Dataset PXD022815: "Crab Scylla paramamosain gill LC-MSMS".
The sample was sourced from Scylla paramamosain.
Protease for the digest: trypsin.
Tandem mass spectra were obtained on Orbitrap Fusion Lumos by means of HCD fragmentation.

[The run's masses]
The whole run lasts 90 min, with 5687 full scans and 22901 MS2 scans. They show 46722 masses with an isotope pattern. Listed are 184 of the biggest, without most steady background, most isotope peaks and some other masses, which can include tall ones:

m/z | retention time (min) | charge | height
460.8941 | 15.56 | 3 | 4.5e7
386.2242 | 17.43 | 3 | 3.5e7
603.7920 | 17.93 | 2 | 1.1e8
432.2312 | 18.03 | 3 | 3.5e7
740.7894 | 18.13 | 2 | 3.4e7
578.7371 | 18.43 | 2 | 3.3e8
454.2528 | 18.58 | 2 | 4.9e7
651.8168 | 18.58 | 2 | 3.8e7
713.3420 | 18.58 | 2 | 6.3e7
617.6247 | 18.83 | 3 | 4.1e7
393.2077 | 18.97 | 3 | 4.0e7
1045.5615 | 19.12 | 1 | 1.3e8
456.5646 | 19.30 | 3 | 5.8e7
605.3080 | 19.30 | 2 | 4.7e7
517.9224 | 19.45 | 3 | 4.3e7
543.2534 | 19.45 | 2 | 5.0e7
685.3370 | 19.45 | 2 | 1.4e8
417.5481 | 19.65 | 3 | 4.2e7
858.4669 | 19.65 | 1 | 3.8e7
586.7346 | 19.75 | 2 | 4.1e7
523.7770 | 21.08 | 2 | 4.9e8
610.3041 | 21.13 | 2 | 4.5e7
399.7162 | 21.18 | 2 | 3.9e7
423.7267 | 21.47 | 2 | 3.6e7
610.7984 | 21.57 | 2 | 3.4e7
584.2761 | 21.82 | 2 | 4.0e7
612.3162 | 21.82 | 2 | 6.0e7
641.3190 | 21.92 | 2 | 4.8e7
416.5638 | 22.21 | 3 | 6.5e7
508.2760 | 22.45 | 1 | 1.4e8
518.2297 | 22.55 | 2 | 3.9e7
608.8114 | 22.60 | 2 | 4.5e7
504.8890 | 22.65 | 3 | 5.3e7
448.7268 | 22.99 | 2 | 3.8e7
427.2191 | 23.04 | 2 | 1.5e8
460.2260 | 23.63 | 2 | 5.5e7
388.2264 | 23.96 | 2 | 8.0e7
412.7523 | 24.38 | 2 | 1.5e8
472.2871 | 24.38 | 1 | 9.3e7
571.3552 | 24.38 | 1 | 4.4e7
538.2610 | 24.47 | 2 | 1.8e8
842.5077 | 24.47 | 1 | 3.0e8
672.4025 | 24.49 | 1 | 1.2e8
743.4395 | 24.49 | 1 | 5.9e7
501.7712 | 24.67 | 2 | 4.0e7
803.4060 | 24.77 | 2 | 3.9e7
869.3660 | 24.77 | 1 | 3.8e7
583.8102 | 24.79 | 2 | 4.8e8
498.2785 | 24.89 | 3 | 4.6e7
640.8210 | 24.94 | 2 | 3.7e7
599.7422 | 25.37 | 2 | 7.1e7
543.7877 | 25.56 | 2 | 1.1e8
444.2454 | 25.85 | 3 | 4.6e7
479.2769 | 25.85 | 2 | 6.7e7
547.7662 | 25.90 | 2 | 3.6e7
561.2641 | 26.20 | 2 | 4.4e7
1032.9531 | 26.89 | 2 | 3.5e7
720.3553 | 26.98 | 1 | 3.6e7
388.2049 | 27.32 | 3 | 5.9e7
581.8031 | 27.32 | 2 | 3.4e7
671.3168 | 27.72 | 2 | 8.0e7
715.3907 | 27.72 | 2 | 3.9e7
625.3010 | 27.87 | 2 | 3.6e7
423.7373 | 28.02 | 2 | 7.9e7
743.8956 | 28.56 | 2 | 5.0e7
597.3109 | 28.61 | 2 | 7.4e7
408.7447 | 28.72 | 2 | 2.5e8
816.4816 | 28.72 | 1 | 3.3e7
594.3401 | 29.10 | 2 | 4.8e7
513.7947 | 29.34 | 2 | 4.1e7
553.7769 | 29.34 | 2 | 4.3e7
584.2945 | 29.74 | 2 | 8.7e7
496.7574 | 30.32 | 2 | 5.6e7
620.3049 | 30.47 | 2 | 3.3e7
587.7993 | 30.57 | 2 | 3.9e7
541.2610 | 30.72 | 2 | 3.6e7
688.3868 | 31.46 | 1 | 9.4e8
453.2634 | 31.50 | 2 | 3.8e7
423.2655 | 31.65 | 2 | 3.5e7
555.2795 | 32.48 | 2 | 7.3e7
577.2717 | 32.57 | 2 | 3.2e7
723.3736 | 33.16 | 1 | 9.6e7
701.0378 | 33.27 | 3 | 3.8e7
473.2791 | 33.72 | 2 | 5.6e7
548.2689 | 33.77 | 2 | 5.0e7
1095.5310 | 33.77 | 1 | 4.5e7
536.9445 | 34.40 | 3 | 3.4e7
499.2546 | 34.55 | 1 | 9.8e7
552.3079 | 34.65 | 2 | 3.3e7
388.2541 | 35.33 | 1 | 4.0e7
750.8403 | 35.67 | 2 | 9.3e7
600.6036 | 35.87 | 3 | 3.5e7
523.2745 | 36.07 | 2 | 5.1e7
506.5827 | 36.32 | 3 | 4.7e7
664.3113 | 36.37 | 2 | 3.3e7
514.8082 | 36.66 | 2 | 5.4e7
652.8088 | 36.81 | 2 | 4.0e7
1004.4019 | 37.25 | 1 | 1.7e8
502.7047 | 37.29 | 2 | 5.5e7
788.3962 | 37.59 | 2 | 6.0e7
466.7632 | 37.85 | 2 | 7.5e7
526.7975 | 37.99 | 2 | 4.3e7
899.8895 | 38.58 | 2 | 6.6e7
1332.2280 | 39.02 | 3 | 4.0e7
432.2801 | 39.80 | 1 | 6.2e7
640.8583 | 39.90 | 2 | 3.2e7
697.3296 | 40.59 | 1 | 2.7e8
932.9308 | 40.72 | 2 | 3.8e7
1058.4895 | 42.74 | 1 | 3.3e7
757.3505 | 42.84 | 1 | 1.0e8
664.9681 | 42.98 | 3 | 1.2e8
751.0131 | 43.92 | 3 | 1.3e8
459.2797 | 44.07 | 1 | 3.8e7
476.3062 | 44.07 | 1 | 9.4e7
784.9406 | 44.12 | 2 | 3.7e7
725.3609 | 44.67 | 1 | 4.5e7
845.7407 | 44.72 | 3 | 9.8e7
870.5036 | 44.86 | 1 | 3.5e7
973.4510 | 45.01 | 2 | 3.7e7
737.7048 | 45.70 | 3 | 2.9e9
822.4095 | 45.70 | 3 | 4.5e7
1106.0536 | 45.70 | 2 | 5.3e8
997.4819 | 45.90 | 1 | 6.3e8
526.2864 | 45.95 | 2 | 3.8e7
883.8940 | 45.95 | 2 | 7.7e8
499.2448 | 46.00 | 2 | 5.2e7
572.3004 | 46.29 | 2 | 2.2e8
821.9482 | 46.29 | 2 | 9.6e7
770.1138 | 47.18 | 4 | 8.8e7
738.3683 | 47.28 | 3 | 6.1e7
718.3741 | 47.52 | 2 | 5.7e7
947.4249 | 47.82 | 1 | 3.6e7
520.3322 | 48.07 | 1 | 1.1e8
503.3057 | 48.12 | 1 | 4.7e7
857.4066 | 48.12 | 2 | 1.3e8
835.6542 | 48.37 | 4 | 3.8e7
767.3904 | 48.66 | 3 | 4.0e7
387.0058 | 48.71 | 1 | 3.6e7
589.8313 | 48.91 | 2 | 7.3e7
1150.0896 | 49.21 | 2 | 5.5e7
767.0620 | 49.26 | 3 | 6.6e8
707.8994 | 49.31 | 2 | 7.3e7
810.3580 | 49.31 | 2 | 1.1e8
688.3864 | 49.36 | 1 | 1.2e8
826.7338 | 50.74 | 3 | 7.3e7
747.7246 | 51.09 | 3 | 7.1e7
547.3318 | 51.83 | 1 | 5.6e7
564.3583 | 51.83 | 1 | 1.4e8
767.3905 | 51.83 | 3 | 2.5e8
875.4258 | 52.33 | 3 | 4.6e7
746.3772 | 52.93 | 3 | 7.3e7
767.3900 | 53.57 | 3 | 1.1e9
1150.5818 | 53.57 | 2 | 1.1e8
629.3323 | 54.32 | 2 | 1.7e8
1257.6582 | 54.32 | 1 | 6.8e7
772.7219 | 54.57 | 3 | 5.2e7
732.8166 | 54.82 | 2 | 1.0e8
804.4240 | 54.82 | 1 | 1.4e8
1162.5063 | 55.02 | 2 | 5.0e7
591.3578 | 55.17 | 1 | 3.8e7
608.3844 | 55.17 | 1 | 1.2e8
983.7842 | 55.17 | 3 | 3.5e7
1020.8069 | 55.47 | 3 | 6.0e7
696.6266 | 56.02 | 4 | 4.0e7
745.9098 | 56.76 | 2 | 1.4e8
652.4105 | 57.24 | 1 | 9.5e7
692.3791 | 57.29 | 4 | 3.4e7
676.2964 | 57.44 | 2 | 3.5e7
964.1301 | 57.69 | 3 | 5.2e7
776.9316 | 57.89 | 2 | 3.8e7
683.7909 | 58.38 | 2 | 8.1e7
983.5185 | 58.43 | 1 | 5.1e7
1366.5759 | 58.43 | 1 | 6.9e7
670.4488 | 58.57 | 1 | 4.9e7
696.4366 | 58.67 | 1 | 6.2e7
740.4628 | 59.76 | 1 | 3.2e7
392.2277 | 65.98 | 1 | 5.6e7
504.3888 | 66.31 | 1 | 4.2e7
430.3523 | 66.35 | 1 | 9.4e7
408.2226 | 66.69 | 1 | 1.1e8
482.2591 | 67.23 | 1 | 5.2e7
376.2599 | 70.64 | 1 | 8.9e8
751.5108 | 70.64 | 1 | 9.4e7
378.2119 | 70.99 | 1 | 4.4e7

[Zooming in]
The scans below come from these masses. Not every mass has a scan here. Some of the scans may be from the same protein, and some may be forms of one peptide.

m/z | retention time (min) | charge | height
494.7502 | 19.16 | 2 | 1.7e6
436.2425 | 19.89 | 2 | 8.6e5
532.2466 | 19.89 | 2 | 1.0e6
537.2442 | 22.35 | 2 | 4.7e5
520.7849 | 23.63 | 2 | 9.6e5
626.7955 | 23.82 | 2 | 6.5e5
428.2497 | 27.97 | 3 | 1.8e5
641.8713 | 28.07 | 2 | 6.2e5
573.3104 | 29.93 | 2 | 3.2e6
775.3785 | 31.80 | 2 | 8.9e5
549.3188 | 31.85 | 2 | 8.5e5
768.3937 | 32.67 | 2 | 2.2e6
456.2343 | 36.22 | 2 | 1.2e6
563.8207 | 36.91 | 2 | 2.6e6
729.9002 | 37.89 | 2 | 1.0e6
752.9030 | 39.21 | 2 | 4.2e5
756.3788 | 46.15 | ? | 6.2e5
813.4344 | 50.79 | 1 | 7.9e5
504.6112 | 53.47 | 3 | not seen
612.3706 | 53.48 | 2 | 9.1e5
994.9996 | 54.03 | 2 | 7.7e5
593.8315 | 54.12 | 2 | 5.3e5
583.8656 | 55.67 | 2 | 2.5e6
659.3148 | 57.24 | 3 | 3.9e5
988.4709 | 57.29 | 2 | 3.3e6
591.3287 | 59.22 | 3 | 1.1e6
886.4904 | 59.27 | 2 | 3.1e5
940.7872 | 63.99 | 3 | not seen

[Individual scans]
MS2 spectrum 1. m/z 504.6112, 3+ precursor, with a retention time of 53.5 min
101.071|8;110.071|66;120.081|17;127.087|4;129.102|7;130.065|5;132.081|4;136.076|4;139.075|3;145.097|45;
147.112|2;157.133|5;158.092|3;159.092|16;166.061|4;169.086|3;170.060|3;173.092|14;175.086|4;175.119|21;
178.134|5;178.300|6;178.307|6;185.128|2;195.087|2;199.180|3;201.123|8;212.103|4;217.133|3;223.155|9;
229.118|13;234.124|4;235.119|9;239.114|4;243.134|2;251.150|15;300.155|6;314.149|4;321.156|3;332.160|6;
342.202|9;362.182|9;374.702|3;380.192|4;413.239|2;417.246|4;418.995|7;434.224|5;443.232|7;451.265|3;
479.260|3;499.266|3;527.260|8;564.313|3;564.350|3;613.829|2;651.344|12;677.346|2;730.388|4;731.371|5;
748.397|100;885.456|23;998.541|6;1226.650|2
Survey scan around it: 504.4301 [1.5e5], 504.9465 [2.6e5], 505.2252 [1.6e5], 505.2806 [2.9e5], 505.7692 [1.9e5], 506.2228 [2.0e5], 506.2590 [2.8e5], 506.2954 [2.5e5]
Ion assignments: 175.119 is y1, 417.246 is y3, 564.313 is y4, 651.344 is y5, 748.397 is y6, 374.702 is y6 2+, 885.456 is y7, 443.232 is y7 2+, 998.541 is y8, 1226.650 is y10, 613.829 is y10 2+, 173.092 is b2, 158.092 is y1-NH3, 730.388 is y6-H2O, 731.371 is y6-NH3, 434.224 is y7-H2O 2+, 145.097 is a2, 157.133 is internal AI-CO, 185.128 is internal AI, 201.123 is internal ID-CO, 223.155 is internal LH-CO, 229.118 is internal ID, 235.119 is internal HP, 243.134 is internal LE, 251.150 is internal LH, 300.155 is internal AID, 314.149 is internal PSF-H2O, 332.160 is internal PSF, 342.202 is internal IDL, 413.239 is internal AIDL, 479.260 is internal DLLH, 110.071 is imm. H, 120.081 is imm. F
Peptide: TAIDLLHPSFLER - 0.99
Protein: Glutathione S-transferase kappa (O3P69_016618, A0AAW0SYR2)

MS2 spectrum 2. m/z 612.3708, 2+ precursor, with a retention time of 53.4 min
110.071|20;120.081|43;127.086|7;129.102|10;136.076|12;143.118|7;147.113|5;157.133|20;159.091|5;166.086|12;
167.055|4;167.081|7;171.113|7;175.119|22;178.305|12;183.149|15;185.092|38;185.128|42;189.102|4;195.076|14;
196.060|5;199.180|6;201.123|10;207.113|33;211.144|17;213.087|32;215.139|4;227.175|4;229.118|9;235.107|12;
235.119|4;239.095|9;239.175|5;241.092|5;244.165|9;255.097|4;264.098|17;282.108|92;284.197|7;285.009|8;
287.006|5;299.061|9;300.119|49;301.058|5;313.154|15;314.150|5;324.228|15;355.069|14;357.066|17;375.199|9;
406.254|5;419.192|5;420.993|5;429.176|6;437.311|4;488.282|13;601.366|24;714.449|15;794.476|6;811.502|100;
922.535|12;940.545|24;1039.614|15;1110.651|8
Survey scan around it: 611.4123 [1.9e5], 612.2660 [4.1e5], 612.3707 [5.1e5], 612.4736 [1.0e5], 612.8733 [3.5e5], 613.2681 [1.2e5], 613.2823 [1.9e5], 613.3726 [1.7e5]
Ion assignments: 175.119 is y1, 375.199 is y3, 488.282 is y4, 601.366 is y5, 714.449 is y6, 811.502 is y7, 406.254 is y7 2+, 940.545 is y8, 1039.614 is y9, 1110.651 is y10, 185.128 is b2, 284.197 is b3, 794.476 is y7-NH3, 922.535 is y8-H2O, 157.133 is a2, 324.228 is internal PLL, 437.311 is internal PLLL
Peptide: LAVEPLLLAER - 0.99
Protein: NADH dehydrogenase [ubiquinone] 1 alpha subcomplex subunit 13 (O3P69_019298, A0AAW0SZC5)

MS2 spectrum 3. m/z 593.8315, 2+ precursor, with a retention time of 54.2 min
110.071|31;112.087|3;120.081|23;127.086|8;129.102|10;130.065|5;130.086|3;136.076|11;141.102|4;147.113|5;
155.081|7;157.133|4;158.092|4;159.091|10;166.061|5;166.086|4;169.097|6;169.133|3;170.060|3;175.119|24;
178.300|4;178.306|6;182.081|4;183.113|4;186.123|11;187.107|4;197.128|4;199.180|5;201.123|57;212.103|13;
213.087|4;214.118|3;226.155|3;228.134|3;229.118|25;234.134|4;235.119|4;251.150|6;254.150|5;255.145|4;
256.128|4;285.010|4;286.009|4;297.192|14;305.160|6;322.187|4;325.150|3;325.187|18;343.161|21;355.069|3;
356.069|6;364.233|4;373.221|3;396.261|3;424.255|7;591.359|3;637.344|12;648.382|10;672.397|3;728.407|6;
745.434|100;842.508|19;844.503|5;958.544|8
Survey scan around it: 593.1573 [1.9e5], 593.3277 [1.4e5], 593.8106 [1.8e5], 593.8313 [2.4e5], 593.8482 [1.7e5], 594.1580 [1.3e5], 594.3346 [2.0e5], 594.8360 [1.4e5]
Ion assignments: 175.119 is y1, 322.187 is y2, 591.359 is y5, 648.382 is y6, 745.434 is y7, 373.221 is y7 2+, 844.503 is y8, 958.544 is y9, 229.118 is b2, 343.161 is b3, 158.092 is y1-NH3, 305.160 is y2-NH3, 728.407 is y7-NH3, 325.150 is b3-H2O, 201.123 is a2, 127.086 is internal PG-CO, 155.081 is internal PG, 169.133 is internal VP-CO, 186.123 is internal NV-CO, 197.128 is internal VP, 212.103 is internal PGG, 214.118 is internal NV, 228.134 is internal IN, 254.150 is internal VPG, 325.187 is internal PGGI, 424.255 is internal INVP, 112.087 is imm. R-NH3, 120.081 is imm. F
Peptide: DINVPGGIVFR - 0.99
Protein: omega-amidase (O3P69_007083, A0AAW0V465)

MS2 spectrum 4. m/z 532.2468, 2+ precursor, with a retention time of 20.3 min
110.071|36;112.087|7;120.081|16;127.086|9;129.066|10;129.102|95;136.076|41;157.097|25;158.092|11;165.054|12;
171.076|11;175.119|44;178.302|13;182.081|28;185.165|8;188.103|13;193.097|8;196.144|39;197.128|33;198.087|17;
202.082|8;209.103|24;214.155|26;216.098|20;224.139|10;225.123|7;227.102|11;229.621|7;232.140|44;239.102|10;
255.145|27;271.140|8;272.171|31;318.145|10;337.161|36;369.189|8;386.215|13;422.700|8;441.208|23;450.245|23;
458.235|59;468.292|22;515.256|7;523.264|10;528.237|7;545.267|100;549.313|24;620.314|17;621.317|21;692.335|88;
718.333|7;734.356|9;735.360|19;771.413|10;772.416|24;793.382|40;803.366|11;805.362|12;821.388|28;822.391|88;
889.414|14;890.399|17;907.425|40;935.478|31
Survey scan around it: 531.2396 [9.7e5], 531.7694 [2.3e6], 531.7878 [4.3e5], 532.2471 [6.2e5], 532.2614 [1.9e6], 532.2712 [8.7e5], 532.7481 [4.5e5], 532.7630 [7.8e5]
Ion assignments: 182.081 is y1, 239.102 is y2, 209.103 is b2, 337.161 is b3, 450.245 is b4, 549.313 is b5, 110.071 is imm. H, 136.076 is imm. Y
Peptide: AHQLVM[+15.9949]EGY - 0.85
Protein: Serine/threonine-protein phosphatase (O3P69_018560, A0AAW0T596)

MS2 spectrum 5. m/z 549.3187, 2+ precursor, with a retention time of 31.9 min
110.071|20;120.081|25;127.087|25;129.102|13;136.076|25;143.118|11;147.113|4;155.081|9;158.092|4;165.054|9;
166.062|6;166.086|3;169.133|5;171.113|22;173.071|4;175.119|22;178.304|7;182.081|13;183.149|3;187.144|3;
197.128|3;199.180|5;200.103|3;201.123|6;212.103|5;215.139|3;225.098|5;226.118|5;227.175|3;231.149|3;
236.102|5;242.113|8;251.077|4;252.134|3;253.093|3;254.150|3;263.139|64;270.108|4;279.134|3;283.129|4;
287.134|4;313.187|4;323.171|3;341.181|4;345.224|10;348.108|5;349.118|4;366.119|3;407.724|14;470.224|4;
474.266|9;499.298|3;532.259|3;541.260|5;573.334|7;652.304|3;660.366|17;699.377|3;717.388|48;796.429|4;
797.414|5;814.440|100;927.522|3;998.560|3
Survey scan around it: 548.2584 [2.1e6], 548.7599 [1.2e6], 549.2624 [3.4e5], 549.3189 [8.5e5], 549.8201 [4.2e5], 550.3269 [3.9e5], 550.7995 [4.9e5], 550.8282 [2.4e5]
Ion assignments: 175.119 is y1, 345.224 is y3, 474.266 is y4, 573.334 is y5, 660.366 is y6, 717.388 is y7, 814.440 is y8, 407.724 is y8 2+, 927.522 is y9, 998.560 is y10, 171.113 is b2, 158.092 is y1-NH3, 699.377 is y7-H2O, 796.429 is y8-H2O, 797.414 is y8-NH3, 143.118 is a2, 127.087 is internal PG-CO, 155.081 is internal PG, 242.113 is internal PGS, 341.181 is internal PGSV, 470.224 is internal PGSVE, 541.260 is internal PGSVEA
Peptide: VAIPGSVEAVR - 0.99
Protein: Phospholysine phosphohistidine inorganic pyrophosphate phosphatase (O3P69_003940, A0AAW0UEZ4)

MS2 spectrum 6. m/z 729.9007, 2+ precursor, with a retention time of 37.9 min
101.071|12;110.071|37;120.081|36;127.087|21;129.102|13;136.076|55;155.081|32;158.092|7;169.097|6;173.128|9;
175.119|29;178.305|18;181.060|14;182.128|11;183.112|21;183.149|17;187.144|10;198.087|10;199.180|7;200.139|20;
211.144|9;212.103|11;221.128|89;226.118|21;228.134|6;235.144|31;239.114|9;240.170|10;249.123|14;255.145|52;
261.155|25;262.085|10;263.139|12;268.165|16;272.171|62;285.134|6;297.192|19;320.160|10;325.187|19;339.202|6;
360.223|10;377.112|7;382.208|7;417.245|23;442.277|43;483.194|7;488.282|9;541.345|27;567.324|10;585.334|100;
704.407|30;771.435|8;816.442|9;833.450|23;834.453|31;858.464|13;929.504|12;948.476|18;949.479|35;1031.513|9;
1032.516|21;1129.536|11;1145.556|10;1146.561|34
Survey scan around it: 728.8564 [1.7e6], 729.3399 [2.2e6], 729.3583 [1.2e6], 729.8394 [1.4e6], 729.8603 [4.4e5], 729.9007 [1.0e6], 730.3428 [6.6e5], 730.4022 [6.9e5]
Ion assignments: 261.155 is y3, 360.223 is y4, 417.245 is y5, 488.282 is y6, 585.334 is y7, 771.435 is y9, 858.464 is y10, 929.504 is y11, 263.139 is b2, 320.160 is b3, 129.102 is y1-H2O, 235.144 is a2, 226.118 is internal PAG, 228.134 is internal AGV, 268.165 is internal GPL, 325.187 is internal VPAG, 339.202 is internal GPLA, 382.208 is internal PAGVG, 136.076 is imm. Y
Peptide: YVGPLASSVPAGVGGK - 0.99
Protein: Uncharacterized protein (O3P69_013696, A0AAW0SPD7)
Looks chimeric with: TFNM[+15.9949]DEYVGIPR (2+, m/z 729.34): 175.119 is y1, 249.123 is b2, 272.171 is y2, 442.277 is y4, 541.345 is y5, 704.407 is y6, 833.450 is y7, 948.476 is y8

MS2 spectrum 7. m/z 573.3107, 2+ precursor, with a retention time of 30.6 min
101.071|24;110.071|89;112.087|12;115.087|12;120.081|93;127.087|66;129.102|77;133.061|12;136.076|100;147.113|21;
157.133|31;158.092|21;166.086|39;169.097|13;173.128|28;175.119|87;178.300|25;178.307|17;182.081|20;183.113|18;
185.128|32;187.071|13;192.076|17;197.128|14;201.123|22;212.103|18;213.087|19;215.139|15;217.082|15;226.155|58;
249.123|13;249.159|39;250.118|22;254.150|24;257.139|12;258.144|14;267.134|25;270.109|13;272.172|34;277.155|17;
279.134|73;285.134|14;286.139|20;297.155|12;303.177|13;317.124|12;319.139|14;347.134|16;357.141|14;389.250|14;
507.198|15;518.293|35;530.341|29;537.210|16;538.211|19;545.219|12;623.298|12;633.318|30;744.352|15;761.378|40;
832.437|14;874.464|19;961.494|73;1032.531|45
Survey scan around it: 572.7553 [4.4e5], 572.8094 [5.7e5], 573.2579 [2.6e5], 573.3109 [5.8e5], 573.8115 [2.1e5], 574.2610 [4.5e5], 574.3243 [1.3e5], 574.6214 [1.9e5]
Ion assignments: 175.119 is y1, 389.250 is y3, 518.293 is y4, 633.318 is y5, 761.378 is y6, 874.464 is y7, 961.494 is y8, 1032.531 is y9, 185.128 is b2, 158.092 is y1-NH3, 744.352 is y6-NH3, 254.150 is b3-H2O, 157.133 is a2, 101.071 is imm. Q, 112.087 is imm. R-NH3
Peptide: IASLQDEITR - 0.99
Protein: Dynactin subunit 1 (O3P69_007298, A0AAW0V5B8)

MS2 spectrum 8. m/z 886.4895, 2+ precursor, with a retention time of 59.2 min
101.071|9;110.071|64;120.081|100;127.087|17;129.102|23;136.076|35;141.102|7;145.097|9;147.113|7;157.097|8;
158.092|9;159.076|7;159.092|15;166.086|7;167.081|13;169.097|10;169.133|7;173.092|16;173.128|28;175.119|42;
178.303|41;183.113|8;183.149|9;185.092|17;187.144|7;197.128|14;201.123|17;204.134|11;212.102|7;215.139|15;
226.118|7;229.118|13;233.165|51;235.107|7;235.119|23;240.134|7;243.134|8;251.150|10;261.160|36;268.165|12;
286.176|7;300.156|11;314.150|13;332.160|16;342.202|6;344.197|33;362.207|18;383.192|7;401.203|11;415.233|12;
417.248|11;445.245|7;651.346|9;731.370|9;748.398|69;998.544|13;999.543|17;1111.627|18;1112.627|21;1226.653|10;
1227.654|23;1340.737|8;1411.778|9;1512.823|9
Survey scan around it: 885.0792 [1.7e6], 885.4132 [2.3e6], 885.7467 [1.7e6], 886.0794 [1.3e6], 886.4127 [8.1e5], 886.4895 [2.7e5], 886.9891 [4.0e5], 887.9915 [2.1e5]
Compared with scan 1, the neutral mass is about 260.15 Da heavier. Recurring here: that scan's y1, y3, y5, y6, y8 and y10.
Ion assignments: 175.119 is y1, 417.248 is y3, 651.346 is y5, 748.398 is y6, 998.544 is y8, 1111.627 is y9, 1226.653 is y10, 261.160 is b2, 362.207 is b3, 158.092 is y1-NH3, 731.370 is y6-NH3, 344.197 is b3-H2O, 415.233 is b4-H2O, 233.165 is a2, 145.097 is internal TA-CO, 157.097 is internal PS-CO, 167.081 is internal PS-H2O, 173.092 is internal TA, 185.092 is internal PS, 187.144 is internal LT-CO, 197.128 is internal LT-H2O, 201.123 is internal ID-CO, 215.139 is internal LT, 229.118 is internal ID, 235.107 is internal SF, 235.119 is internal HP, 243.134 is internal LE, 251.150 is internal LH, 268.165 is internal LTA-H2O, 286.176 is internal LTA, 300.156 is internal AID, 314.150 is internal PSF-H2O, 332.160 is internal PSF, 342.202 is internal IDL, 401.203 is internal TAID, 445.245 is internal PSFL, 110.071 is imm. H, 120.081 is imm. F, 1112.627 is y9 isotope
Peptide: FLTAIDLLHPSFLER - 0.99
Protein: Glutathione S-transferase kappa (O3P69_016618, A0AAW0SYR2)

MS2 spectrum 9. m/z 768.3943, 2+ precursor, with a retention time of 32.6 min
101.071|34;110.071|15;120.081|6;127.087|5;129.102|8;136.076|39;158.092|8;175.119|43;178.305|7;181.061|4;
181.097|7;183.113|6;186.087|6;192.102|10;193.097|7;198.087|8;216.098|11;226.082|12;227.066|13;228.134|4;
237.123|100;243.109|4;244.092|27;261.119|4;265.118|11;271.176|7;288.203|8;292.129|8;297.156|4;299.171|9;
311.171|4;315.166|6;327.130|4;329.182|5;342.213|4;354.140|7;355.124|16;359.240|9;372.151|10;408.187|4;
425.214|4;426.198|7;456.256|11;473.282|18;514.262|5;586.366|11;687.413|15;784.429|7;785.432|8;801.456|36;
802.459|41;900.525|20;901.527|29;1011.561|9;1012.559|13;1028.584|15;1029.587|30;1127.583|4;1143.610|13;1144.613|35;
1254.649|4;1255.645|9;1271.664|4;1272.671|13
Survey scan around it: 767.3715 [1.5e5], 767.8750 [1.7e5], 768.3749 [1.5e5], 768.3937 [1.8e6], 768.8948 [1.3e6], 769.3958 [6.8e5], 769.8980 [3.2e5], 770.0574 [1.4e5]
Ion assignments: 175.119 is y1, 288.203 is y2, 359.240 is y3, 473.282 is y4, 586.366 is y5, 687.413 is y6, 801.456 is y7, 900.525 is y8, 1028.584 is y9, 1143.610 is y10, 1271.664 is y11, 265.118 is b2, 158.092 is y1-NH3, 271.176 is y2-NH3, 342.213 is y3-NH3, 456.256 is y4-NH3, 784.429 is y7-NH3, 1011.561 is y9-NH3, 1254.649 is y11-NH3, 237.123 is a2, 186.087 is internal NA, 198.087 is internal NT-H2O, 216.098 is internal NT, 228.134 is internal QV, 244.092 is internal QD, 292.129 is internal YQ, 297.156 is internal VNT-H2O, 299.171 is internal INA, 311.171 is internal NTI-H2O, 315.166 is internal VNT, 329.182 is internal NTI, 372.151 is internal QDQ, 101.071 is imm. Q, 136.076 is imm. Y
Peptide: TYQDQVNTINAIR - 0.99
Protein: Uncharacterized protein (O3P69_013696, A0AAW0SPD7)

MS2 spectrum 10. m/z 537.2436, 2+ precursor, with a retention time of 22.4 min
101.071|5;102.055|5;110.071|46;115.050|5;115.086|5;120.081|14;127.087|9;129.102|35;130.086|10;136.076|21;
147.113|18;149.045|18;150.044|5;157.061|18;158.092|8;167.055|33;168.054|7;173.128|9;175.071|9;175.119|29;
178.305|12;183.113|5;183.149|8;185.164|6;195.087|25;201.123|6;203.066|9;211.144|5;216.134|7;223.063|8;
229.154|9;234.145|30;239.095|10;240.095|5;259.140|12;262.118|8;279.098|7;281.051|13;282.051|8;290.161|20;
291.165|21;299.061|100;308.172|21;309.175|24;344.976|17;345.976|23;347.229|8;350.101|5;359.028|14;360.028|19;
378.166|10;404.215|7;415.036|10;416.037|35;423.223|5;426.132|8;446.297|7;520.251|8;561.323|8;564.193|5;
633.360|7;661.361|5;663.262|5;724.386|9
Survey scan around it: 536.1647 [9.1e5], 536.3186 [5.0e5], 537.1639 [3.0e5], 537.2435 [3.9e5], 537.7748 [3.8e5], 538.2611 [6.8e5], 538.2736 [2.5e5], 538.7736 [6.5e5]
Ion assignments: 147.113 is y1, 234.145 is y2, 347.229 is y3, 446.297 is y4, 561.323 is y5, 724.386 is y6, 203.066 is b2, 350.101 is b3, 129.102 is y1-H2O, 130.086 is y1-NH3, 216.134 is y2-H2O, 564.193 is b5-CH4SO, 663.262 is b6-CH4SO, 175.071 is a2, 136.076 is imm. Y
Peptide: SDM[+15.9949]YDVISK - 0.99
Protein: omega-amidase (O3P69_007083, A0AAW0V465)

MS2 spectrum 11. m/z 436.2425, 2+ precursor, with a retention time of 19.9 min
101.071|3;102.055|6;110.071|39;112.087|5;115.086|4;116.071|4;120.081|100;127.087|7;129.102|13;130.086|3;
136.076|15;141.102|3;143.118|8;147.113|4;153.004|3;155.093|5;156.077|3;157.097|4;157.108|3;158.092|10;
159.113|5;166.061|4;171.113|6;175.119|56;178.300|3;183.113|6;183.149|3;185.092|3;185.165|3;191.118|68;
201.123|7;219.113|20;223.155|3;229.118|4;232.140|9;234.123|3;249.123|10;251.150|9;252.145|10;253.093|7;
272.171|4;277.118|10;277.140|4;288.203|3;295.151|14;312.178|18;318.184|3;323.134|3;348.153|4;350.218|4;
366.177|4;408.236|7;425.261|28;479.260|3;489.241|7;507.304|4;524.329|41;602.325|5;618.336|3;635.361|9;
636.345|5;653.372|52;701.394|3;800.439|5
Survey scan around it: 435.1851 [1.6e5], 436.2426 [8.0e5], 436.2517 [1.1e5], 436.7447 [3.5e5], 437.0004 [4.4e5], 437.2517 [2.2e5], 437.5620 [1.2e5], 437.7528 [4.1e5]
Ion assignments: 175.119 is y1, 312.178 is y2, 425.261 is y3, 524.329 is y4, 653.372 is y5, 800.439 is y6, 219.113 is b2, 348.153 is b3, 157.108 is y1-H2O, 158.092 is y1-NH3, 295.151 is y2-NH3, 408.236 is y3-NH3, 507.304 is y4-NH3, 635.361 is y5-H2O, 636.345 is y5-NH3, 318.184 is y5-H2O 2+, 191.118 is a2, 201.123 is internal EV-CO, 223.155 is internal LH-CO, 229.118 is internal EV, 249.123 is internal FE-CO, 251.150 is internal LH, 277.118 is internal FE, 350.218 is internal VLH, 479.260 is internal EVLH, 102.055 is imm. E, 110.071 is imm. H, 112.087 is imm. R-NH3, 120.081 is imm. F
Peptide: AFEVLHR - 0.99
Protein: Glutathione S-transferase kappa (O3P69_016618, A0AAW0SYR2)

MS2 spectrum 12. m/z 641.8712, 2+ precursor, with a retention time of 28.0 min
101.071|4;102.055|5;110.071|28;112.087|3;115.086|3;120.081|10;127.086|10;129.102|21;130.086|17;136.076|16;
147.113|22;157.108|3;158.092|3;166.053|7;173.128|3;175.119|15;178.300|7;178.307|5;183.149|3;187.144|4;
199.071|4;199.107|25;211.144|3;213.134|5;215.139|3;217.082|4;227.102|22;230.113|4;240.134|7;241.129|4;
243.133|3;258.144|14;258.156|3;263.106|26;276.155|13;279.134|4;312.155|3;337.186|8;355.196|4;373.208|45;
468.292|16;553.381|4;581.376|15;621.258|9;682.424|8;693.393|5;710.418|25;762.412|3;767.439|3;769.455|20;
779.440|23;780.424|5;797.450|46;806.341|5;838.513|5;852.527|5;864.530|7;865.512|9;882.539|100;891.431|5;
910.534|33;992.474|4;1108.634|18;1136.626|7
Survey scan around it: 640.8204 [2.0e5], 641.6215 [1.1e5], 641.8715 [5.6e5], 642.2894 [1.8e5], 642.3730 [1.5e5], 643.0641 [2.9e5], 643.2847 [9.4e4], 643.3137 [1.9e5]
Ion assignments: 147.113 is y1, 276.155 is y2, 373.208 is y3, 258.156 is b2, 468.292 is b4, 581.376 is b5, 710.418 is b6, 797.450 is b7, 910.534 is b8, 1136.626 is b10, 129.102 is y1-H2O, 130.086 is y1-NH3, 258.144 is y2-H2O, 355.196 is y3-H2O, 241.129 is b2-NH3, 693.393 is b6-NH3, 779.440 is b7-H2O, 780.424 is b7-NH3, 553.381 is a5, 682.424 is a6, 769.455 is a7, 882.539 is a8, 1108.634 is a10, 183.149 is internal PL-CO, 199.071 is internal ES-H2O, 199.107 is internal TP, 211.144 is internal PL, 215.139 is internal LE-CO, 217.082 is internal ES, 227.102 is internal PE, 243.133 is internal LE, 102.055 is imm. E, 112.087 is imm. R-NH3
Peptide: RTPLLESLPEK - 0.99
Protein: 3-hydroxyacyl-CoA dehydrogenase type-2 (O3P69_019677, A0AAW0SXV7)

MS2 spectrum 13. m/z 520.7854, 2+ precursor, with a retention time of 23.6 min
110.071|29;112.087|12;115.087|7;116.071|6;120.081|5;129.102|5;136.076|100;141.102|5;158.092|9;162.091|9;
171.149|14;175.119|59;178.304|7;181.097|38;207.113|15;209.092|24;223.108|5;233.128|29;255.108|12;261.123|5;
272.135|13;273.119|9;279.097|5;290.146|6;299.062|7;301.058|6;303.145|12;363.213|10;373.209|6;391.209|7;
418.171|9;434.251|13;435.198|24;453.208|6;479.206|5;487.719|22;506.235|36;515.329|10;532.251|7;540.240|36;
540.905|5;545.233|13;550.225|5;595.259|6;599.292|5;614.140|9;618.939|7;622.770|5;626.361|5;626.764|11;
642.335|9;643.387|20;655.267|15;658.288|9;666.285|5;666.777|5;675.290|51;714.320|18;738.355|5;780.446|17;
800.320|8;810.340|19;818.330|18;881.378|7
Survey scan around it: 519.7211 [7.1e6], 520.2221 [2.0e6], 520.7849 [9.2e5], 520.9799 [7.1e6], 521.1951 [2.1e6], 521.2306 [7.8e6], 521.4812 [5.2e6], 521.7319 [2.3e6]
Ion assignments: 175.119 is y1, 515.329 is y4, 643.387 is y5, 780.446 is y6, 261.123 is b2, 158.092 is y1-NH3, 626.361 is y5-NH3, 233.128 is a2, 110.071 is imm. H, 112.087 is imm. R-NH3
Peptide: LM[+15.9949]HQINLR - 0.98
Protein: Hydroxysteroid dehydrogenase-like protein 2 (O3P69_011562, A0AAW0T875)

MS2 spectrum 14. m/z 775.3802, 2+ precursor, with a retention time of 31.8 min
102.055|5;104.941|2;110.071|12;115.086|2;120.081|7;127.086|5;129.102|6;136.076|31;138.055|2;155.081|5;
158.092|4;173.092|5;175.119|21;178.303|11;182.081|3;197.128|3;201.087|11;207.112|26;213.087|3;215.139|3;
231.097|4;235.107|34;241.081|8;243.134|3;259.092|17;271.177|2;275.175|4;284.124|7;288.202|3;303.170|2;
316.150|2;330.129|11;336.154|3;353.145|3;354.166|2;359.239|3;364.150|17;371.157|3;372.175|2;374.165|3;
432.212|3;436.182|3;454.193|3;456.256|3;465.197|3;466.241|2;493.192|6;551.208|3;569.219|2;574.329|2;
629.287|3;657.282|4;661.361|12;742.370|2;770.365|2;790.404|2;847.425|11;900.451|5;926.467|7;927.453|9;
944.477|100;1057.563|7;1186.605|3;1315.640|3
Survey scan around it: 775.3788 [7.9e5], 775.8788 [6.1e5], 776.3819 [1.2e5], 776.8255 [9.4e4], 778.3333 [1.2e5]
Ion assignments: 175.119 is y1, 288.202 is y2, 359.239 is y3, 574.329 is y5, 661.361 is y6, 790.404 is y7, 847.425 is y8, 944.477 is y9, 1057.563 is y10, 1186.605 is y11, 1315.640 is y12, 235.107 is b2, 364.150 is b3, 493.192 is b4, 158.092 is y1-NH3, 271.177 is y2-NH3, 456.256 is y4-NH3, 926.467 is y9-H2O, 927.453 is y9-NH3, 207.112 is a2, 336.154 is a3, 465.197 is a4, 127.086 is internal PG-CO, 155.081 is internal PG, 173.092 is internal AE-CO, 201.087 is internal AE, 215.139 is internal EI-CO, 231.097 is internal EE-CO, 241.081 is internal EE-H2O, 243.134 is internal EI, 259.092 is internal EE, 284.124 is internal PGE, 330.129 is internal AEE, 354.166 is internal EEI-H2O, 371.157 is internal PGES, 372.175 is internal EEI, 374.165 is internal STNA, 102.055 is imm. E, 136.076 is imm. Y
Peptide: YAEEIPGESTNALR - 0.99
Protein: omega-amidase (O3P69_007083, A0AAW0V465)

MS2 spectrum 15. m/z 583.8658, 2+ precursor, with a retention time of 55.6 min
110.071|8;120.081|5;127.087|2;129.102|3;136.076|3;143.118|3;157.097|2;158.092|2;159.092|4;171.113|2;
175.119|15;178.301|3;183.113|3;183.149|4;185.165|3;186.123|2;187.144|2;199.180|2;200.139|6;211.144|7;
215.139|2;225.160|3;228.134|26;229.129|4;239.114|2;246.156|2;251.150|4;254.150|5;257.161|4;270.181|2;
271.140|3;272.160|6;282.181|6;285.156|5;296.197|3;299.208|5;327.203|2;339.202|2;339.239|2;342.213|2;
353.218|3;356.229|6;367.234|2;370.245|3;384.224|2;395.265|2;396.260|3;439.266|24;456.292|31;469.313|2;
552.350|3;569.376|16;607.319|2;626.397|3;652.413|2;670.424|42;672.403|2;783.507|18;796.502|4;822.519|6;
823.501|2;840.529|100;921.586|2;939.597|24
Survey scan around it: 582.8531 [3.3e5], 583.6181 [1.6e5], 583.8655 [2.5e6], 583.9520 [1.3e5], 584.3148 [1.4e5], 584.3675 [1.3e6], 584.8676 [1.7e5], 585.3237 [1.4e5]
Ion assignments: 175.119 is y1, 246.156 is y2, 456.292 is y4, 569.376 is y5, 670.424 is y6, 783.507 is y7, 840.529 is y8, 939.597 is y9, 228.134 is b3, 327.203 is b4, 384.224 is b5, 158.092 is y1-NH3, 229.129 is y2-NH3, 342.213 is y3-NH3, 439.266 is y4-NH3, 552.350 is y5-NH3, 652.413 is y6-H2O, 822.519 is y8-H2O, 823.501 is y8-NH3, 200.139 is a3, 299.208 is a4, 356.229 is a5, 129.102 is internal VG-CO, 143.118 is internal GI-CO, 157.097 is internal VG, 171.113 is internal GI, 183.149 is internal LP-CO, 187.144 is internal LT-CO, 211.144 is internal LP, 215.139 is internal LT, 254.150 is internal GLT-H2O, 270.181 is internal GIV, 272.160 is internal GLT, 282.181 is internal PLA, 395.265 is internal LPLA
Peptide: GGIVGLTLPLAR - 0.99
Protein: 3-hydroxyacyl-CoA dehydrogenase type-2 (O3P69_019677, A0AAW0SXV7)

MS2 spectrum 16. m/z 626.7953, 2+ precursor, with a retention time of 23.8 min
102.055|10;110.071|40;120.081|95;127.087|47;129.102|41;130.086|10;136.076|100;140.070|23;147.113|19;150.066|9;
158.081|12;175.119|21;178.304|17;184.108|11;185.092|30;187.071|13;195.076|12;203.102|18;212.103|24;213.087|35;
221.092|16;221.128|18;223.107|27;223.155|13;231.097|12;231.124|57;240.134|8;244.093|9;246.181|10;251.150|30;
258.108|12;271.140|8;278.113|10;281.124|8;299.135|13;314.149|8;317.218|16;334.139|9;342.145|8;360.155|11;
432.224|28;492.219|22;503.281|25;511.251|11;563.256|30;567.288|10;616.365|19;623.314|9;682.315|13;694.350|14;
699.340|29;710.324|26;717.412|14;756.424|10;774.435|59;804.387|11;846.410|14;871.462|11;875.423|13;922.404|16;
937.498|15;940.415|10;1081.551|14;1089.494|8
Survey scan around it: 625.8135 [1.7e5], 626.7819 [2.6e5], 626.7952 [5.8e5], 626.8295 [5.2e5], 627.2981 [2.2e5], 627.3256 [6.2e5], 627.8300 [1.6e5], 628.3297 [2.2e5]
Ion assignments: 432.224 is y3, 804.387 is y6, 875.423 is y7, 231.097 is b2, 213.087 is b2-H2O, 360.155 is b3-H2O, 940.415 is b8-H2O, 102.055 is a1, 203.102 is a2, 334.139 is internal FAD, 110.071 is imm. H, 120.081 is imm. F, 136.076 is imm. Y
Peptide: ETFADEKHLY - 0.70
Protein: Glutathione peroxidase (O3P69_016323, A0AAW0TE57), if the peptide is right

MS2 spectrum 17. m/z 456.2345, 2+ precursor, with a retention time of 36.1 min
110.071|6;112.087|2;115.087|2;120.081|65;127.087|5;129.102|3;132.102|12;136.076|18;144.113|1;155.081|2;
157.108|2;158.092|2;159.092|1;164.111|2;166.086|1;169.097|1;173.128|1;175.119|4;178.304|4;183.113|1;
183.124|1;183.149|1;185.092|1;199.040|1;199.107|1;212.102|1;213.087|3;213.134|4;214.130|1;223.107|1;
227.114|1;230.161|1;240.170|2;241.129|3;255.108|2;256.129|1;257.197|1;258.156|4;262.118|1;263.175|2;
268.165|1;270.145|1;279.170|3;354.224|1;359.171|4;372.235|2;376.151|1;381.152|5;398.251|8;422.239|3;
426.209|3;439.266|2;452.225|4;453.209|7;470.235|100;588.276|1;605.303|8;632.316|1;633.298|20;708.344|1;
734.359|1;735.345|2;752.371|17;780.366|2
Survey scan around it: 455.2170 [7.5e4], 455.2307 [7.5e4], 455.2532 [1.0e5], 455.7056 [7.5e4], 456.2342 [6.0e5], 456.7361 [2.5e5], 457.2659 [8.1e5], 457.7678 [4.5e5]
Ion assignments: 132.102 is y1, 279.170 is y2, 258.156 is b2, 470.235 is b4, 633.298 is b5, 780.366 is b6, 241.129 is b2-NH3, 452.225 is b4-H2O, 453.209 is b4-NH3, 230.161 is a2, 605.303 is a5, 752.371 is a6, 185.092 is internal PD-CO, 199.107 is internal TP, 213.087 is internal PD, 376.151 is internal PDY, 112.087 is imm. R-NH3, 120.081 is imm. F, 136.076 is imm. Y
Peptide: RTPDYFL - 0.85
Protein: Serine/threonine-protein phosphatase (O3P69_018560, A0AAW0T596)

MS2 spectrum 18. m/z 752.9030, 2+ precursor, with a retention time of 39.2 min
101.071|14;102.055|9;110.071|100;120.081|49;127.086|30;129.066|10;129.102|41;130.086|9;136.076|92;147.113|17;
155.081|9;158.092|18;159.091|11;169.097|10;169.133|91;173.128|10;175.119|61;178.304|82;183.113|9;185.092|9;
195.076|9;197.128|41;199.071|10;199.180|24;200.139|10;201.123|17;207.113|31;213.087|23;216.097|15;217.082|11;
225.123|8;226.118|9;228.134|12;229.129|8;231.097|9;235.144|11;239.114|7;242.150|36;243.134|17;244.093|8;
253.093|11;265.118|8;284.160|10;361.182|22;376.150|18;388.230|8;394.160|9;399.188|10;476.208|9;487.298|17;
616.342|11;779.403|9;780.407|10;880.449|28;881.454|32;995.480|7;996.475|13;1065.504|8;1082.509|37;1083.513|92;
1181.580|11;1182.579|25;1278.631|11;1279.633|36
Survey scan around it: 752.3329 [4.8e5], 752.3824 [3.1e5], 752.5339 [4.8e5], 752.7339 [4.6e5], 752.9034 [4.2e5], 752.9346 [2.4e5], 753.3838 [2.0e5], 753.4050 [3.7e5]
Ion assignments: 175.119 is y1, 388.230 is y4, 487.298 is y5, 616.342 is y6, 779.403 is y7, 880.449 is y8, 995.480 is y9, 1082.509 is y10, 1181.580 is y11, 1278.631 is y12, 158.092 is y1-NH3, 229.129 is y2-NH3, 199.180 is a2, 242.150 is internal VAA, 284.160 is internal PVS, 376.150 is internal TYE-H2O, 394.160 is internal TYE, 399.188 is internal PVSD, 102.055 is imm. E, 136.076 is imm. Y
Peptide: IIPVSDTYEVAAAR - 0.99
Protein: Uncharacterized protein (O3P69_013696, A0AAW0SPD7)

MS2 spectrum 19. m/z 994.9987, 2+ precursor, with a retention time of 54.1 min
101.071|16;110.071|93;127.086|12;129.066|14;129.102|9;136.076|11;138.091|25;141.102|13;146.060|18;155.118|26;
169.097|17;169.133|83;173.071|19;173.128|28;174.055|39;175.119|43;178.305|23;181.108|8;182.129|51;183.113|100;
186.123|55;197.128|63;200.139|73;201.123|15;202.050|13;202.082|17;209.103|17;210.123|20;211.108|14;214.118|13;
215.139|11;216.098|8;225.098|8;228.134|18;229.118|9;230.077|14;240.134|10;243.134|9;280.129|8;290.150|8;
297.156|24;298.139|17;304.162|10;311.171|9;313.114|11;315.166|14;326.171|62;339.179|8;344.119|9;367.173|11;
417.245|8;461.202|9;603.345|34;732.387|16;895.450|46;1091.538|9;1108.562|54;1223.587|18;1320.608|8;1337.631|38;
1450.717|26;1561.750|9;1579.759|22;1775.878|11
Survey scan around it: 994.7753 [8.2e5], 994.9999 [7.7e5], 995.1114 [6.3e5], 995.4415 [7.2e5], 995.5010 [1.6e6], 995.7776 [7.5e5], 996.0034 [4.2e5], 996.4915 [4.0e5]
Ion assignments: 175.119 is y1, 304.162 is y2, 417.245 is y3, 603.345 is y5, 732.387 is y6, 895.450 is y7, 1108.562 is y9, 1223.587 is y10, 1337.631 is y11, 1450.717 is y12, 1579.759 is y13, 1775.878 is y15, 214.118 is b2, 311.171 is b3, 1091.538 is y9-NH3, 1320.608 is y11-NH3, 1561.750 is y13-H2O, 186.123 is a2, 326.171 is internal PVE, 344.119 is internal NDN, 136.076 is imm. Y
Peptide: NVPVELNDNVYESVIER - 0.99
Protein: Glutathione S-transferase kappa (O3P69_016618, A0AAW0SYR2)

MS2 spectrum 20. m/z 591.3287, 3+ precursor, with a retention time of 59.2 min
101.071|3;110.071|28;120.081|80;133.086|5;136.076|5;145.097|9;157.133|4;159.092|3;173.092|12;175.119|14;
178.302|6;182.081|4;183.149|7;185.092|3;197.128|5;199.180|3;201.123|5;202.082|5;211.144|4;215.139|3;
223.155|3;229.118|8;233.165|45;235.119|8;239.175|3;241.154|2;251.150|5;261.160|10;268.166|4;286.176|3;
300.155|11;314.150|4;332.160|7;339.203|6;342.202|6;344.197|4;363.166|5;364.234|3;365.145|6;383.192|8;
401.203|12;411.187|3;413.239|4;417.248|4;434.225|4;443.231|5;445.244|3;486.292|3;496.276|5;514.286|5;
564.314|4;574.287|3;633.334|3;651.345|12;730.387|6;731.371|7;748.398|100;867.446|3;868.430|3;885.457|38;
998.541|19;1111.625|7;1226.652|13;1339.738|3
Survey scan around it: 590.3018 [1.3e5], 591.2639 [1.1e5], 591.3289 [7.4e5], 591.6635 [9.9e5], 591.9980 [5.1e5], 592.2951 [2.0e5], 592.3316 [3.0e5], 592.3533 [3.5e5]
Same neutral mass as scan 8, at another charge and at about the same time. The peaks in common include scan 8's b2, y1, y3, y5, y6, y8, y9 and y10.
Ion assignments: 175.119 is y1, 417.248 is y3, 564.314 is y4, 651.345 is y5, 748.398 is y6, 885.457 is y7, 443.231 is y7 2+, 998.541 is y8, 1111.625 is y9, 1226.652 is y10, 1339.738 is y11, 261.160 is b2, 633.334 is y5-H2O, 730.387 is y6-H2O, 731.371 is y6-NH3, 867.446 is y7-H2O, 868.430 is y7-NH3, 434.225 is y7-H2O 2+, 344.197 is b3-H2O, 233.165 is a2, 145.097 is internal TA-CO, 173.092 is internal TA, 185.092 is internal PS, 197.128 is internal LT-H2O, 201.123 is internal ID-CO, 215.139 is internal LT, 223.155 is internal LH-CO, 229.118 is internal ID, 235.119 is internal HP, 251.150 is internal LH, 268.166 is internal LTA-H2O, 286.176 is internal LTA, 300.155 is internal AID, 314.150 is internal PSF-H2O, 332.160 is internal PSF, 342.202 is internal IDL, 364.234 is internal LLH, 401.203 is internal TAID, 413.239 is internal AIDL, 445.244 is internal PSFL, 574.287 is internal PSFLE, 110.071 is imm. H, 120.081 is imm. F
Peptide: FLTAIDLLHPSFLER - 0.99
Protein: Glutathione S-transferase kappa (O3P69_016618, A0AAW0SYR2)

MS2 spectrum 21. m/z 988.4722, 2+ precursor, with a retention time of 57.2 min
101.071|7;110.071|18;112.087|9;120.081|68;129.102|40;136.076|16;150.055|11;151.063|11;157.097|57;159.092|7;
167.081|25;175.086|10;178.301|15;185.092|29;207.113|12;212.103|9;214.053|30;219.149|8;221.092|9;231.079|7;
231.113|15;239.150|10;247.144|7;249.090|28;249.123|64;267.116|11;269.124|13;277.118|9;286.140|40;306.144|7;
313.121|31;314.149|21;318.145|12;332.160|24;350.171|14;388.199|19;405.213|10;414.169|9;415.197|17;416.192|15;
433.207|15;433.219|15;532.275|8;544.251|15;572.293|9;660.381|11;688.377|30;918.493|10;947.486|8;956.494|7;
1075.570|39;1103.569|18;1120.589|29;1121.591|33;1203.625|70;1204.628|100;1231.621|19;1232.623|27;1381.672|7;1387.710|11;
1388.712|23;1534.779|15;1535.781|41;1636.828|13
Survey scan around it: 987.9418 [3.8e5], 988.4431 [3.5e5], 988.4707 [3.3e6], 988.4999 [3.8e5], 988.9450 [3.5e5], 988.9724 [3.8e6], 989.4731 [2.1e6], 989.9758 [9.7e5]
Ion assignments: 313.121 is y2, 414.169 is y3, 157.097 is b2, 286.140 is b3, 433.207 is b4, 532.275 is b5, 688.377 is b6, 956.494 is b10, 1103.569 is b11, 1231.621 is b12, 249.123 is y2-CH4SO, 350.171 is y3-CH4SO, 415.197 is b4-H2O, 129.102 is a2, 405.213 is a4, 660.381 is a6, 1075.570 is a11, 1203.625 is a12, 212.103 is internal PGG, 269.124 is internal PGGG, 314.149 is internal PSF-H2O, 332.160 is internal PSF, 416.192 is internal PGGGF, 544.251 is internal PGGGFQ, 101.071 is imm. Q, 112.087 is imm. R-NH3, 120.081 is imm. F, 1204.628 is a12 isotope, 1232.623 is b12 isotope
Peptide: GVEFVRPGGGFQPSFTM[+15.9949]F - 0.99
Protein: Glutathione peroxidase (O3P69_016323, A0AAW0TE57)

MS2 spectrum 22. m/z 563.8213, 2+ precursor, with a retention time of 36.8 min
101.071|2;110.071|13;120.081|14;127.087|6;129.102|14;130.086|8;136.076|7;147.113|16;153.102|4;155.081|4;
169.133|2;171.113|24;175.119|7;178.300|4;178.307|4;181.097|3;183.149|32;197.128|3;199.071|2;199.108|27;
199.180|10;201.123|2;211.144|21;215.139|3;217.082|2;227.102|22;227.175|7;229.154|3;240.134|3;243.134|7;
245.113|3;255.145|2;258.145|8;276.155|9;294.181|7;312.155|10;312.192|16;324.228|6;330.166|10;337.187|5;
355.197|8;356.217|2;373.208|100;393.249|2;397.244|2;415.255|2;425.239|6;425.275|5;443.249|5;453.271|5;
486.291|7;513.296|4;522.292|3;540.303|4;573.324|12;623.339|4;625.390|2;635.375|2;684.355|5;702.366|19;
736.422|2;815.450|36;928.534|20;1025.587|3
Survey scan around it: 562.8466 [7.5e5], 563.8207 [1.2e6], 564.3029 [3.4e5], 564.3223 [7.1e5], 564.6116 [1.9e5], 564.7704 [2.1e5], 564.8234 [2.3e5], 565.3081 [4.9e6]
Compared with scan 12, the neutral mass is about 156.10 Da lighter. Shared peaks include scan 12's y1, y2 and y3. Shifted by that mass: scan 12's b4 to 312.192 (b3 here), b5 to 425.275 (b4 here).
Ion assignments: 147.113 is y1, 276.155 is y2, 373.208 is y3, 486.291 is y4, 573.324 is y5, 702.366 is y6, 815.450 is y7, 928.534 is y8, 1025.587 is y9, 513.296 is y9 2+, 199.108 is b2, 312.192 is b3, 425.275 is b4, 129.102 is y1-H2O, 130.086 is y1-NH3, 258.145 is y2-H2O, 355.197 is y3-H2O, 684.355 is y6-H2O, 181.097 is b2-H2O, 294.181 is b3-H2O, 623.339 is b6-H2O, 736.422 is b7-H2O, 171.113 is a2, 183.149 is internal PL-CO, 199.071 is internal ES-H2O, 199.180 is internal LL-CO, 201.123 is internal SL, 211.144 is internal PL, 215.139 is internal LE-CO, 217.082 is internal ES, 227.102 is internal PE, 227.175 is internal LL, 243.134 is internal LE, 312.155 is internal LES-H2O, 324.228 is internal PLL, 330.166 is internal LES, 356.217 is internal LLE, 443.249 is internal LLES, 453.271 is internal PLLE, 540.303 is internal PLLES
Peptide: TPLLESLPEK - 0.99
Protein: 3-hydroxyacyl-CoA dehydrogenase type-2 (O3P69_019677, A0AAW0SXV7)

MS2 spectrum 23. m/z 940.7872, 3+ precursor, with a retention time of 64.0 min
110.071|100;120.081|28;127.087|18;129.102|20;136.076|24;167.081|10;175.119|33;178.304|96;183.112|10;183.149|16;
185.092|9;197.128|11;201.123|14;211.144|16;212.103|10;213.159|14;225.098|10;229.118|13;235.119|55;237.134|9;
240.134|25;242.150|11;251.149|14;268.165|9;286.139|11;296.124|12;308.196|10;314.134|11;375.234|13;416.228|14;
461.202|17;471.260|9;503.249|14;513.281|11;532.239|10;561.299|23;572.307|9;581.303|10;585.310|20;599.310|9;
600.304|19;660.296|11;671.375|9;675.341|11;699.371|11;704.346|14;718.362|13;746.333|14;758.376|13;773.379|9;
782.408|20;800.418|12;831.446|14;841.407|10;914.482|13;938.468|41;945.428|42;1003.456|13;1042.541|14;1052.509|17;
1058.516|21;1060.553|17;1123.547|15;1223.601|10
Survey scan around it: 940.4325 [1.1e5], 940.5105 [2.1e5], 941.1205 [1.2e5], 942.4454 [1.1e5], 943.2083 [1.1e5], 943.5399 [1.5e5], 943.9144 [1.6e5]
Ion assignments: 175.119 is y1, 375.234 is y3, 561.299 is y5, 675.341 is y6, 938.468 is y17 2+, 286.139 is b3, 746.333 is b7, 945.428 is b9, 1058.516 is b10, 758.376 is y7-CH4SO, 296.124 is internal PSE-H2O, 314.134 is internal PSE, 461.202 is internal PSEF, 532.239 is internal PSEFA, 660.296 is internal PSEFAQ, 120.081 is imm. F
Peptide: LGDPSEFAQLVEAIVANPM[+15.9949]M[+15.9949]NGETVR - 0.90
Protein: 3-hydroxyacyl-CoA dehydrogenase type-2 (O3P69_019677, A0AAW0SXV7)

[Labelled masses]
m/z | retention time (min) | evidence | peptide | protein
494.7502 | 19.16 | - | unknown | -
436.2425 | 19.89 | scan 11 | AFEVLHR | Glutathione S-transferase kappa (A0AAW0SYR2)
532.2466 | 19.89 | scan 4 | AHQLVM[+15.9949]EGY | Serine/threonine-protein phosphatase (A0AAW0T596)
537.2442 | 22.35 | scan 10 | SDM[+15.9949]YDVISK | omega-amidase (A0AAW0V465)
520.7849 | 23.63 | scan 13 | LM[+15.9949]HQINLR | Hydroxysteroid dehydrogenase-like protein 2 (A0AAW0T875)
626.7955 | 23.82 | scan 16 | ETFADEKHLY (uncertain) | Glutathione peroxidase (A0AAW0TE57), if the peptide is right
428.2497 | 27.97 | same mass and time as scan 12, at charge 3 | RTPLLESLPEK | 3-hydroxyacyl-CoA dehydrogenase type-2 (A0AAW0SXV7)
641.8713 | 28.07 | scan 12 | RTPLLESLPEK | 3-hydroxyacyl-CoA dehydrogenase type-2 (A0AAW0SXV7)
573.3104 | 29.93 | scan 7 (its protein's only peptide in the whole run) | IASLQDEITR | Dynactin subunit 1 (A0AAW0V5B8) (rests on one peptide)
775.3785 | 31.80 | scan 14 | YAEEIPGESTNALR | omega-amidase (A0AAW0V465)
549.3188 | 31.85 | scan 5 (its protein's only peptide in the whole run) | VAIPGSVEAVR | Phospholysine phosphohistidine inorganic pyrophosphate phosphatase (A0AAW0UEZ4) (rests on one peptide)
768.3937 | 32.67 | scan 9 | TYQDQVNTINAIR | Uncharacterized protein (A0AAW0SPD7)
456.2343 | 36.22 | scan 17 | RTPDYFL | Serine/threonine-protein phosphatase (A0AAW0T596)
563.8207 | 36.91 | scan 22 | TPLLESLPEK | 3-hydroxyacyl-CoA dehydrogenase type-2 (A0AAW0SXV7)
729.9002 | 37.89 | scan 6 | YVGPLASSVPAGVGGK | Uncharacterized protein (A0AAW0SPD7)
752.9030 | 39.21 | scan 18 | IIPVSDTYEVAAAR | Uncharacterized protein (A0AAW0SPD7)
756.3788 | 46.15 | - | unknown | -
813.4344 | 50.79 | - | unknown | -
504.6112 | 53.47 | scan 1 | TAIDLLHPSFLER | Glutathione S-transferase kappa (A0AAW0SYR2)
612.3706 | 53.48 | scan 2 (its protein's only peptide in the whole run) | LAVEPLLLAER | NADH dehydrogenase [ubiquinone] 1 alpha subcomplex subunit 13 (A0AAW0SZC5) (rests on one peptide)
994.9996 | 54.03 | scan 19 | NVPVELNDNVYESVIER | Glutathione S-transferase kappa (A0AAW0SYR2)
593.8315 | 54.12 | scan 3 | DINVPGGIVFR | omega-amidase (A0AAW0V465)
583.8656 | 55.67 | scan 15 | GGIVGLTLPLAR | 3-hydroxyacyl-CoA dehydrogenase type-2 (A0AAW0SXV7)
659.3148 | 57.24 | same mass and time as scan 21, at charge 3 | GVEFVRPGGGFQPSFTM[+15.9949]F | Glutathione peroxidase (A0AAW0TE57)
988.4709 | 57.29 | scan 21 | GVEFVRPGGGFQPSFTM[+15.9949]F | Glutathione peroxidase (A0AAW0TE57)
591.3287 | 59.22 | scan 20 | FLTAIDLLHPSFLER | Glutathione S-transferase kappa (A0AAW0SYR2)
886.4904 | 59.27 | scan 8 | FLTAIDLLHPSFLER | Glutathione S-transferase kappa (A0AAW0SYR2)
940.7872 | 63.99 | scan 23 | LGDPSEFAQLVEAIVANPM[+15.9949]M[+15.9949]NGETVR | 3-hydroxyacyl-CoA dehydrogenase type-2 (A0AAW0SXV7)

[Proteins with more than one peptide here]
- Scans 1, 8, 11, 19 and 20: 4 peptides of Glutathione S-transferase kappa (O3P69_016618, A0AAW0SYR2). These scans cover residues 8-14, 64-80 and 88-102 of its 212 residues.
- Scans 3, 10 and 14: 3 peptides of omega-amidase (O3P69_007083, A0AAW0V465). These scans cover residues 59-72, 119-129 and 268-276 of its 280 residues.
- Scans 4 and 17: 2 peptides of Serine/threonine-protein phosphatase (O3P69_018560, A0AAW0T596). These scans cover residues 240-248 and 303-309 of its 309 residues.
- Scans 6, 9 and 18: 3 peptides of Uncharacterized protein (O3P69_013696, A0AAW0SPD7). These scans cover residues 56-85 and 91-103 of its 274 residues.
- Scans 12, 15, 22 and 23: 4 peptides of 3-hydroxyacyl-CoA dehydrogenase type-2 (O3P69_019677, A0AAW0SXV7). These scans cover residues 11-22, 40-50 and 65-90 of its 99 residues.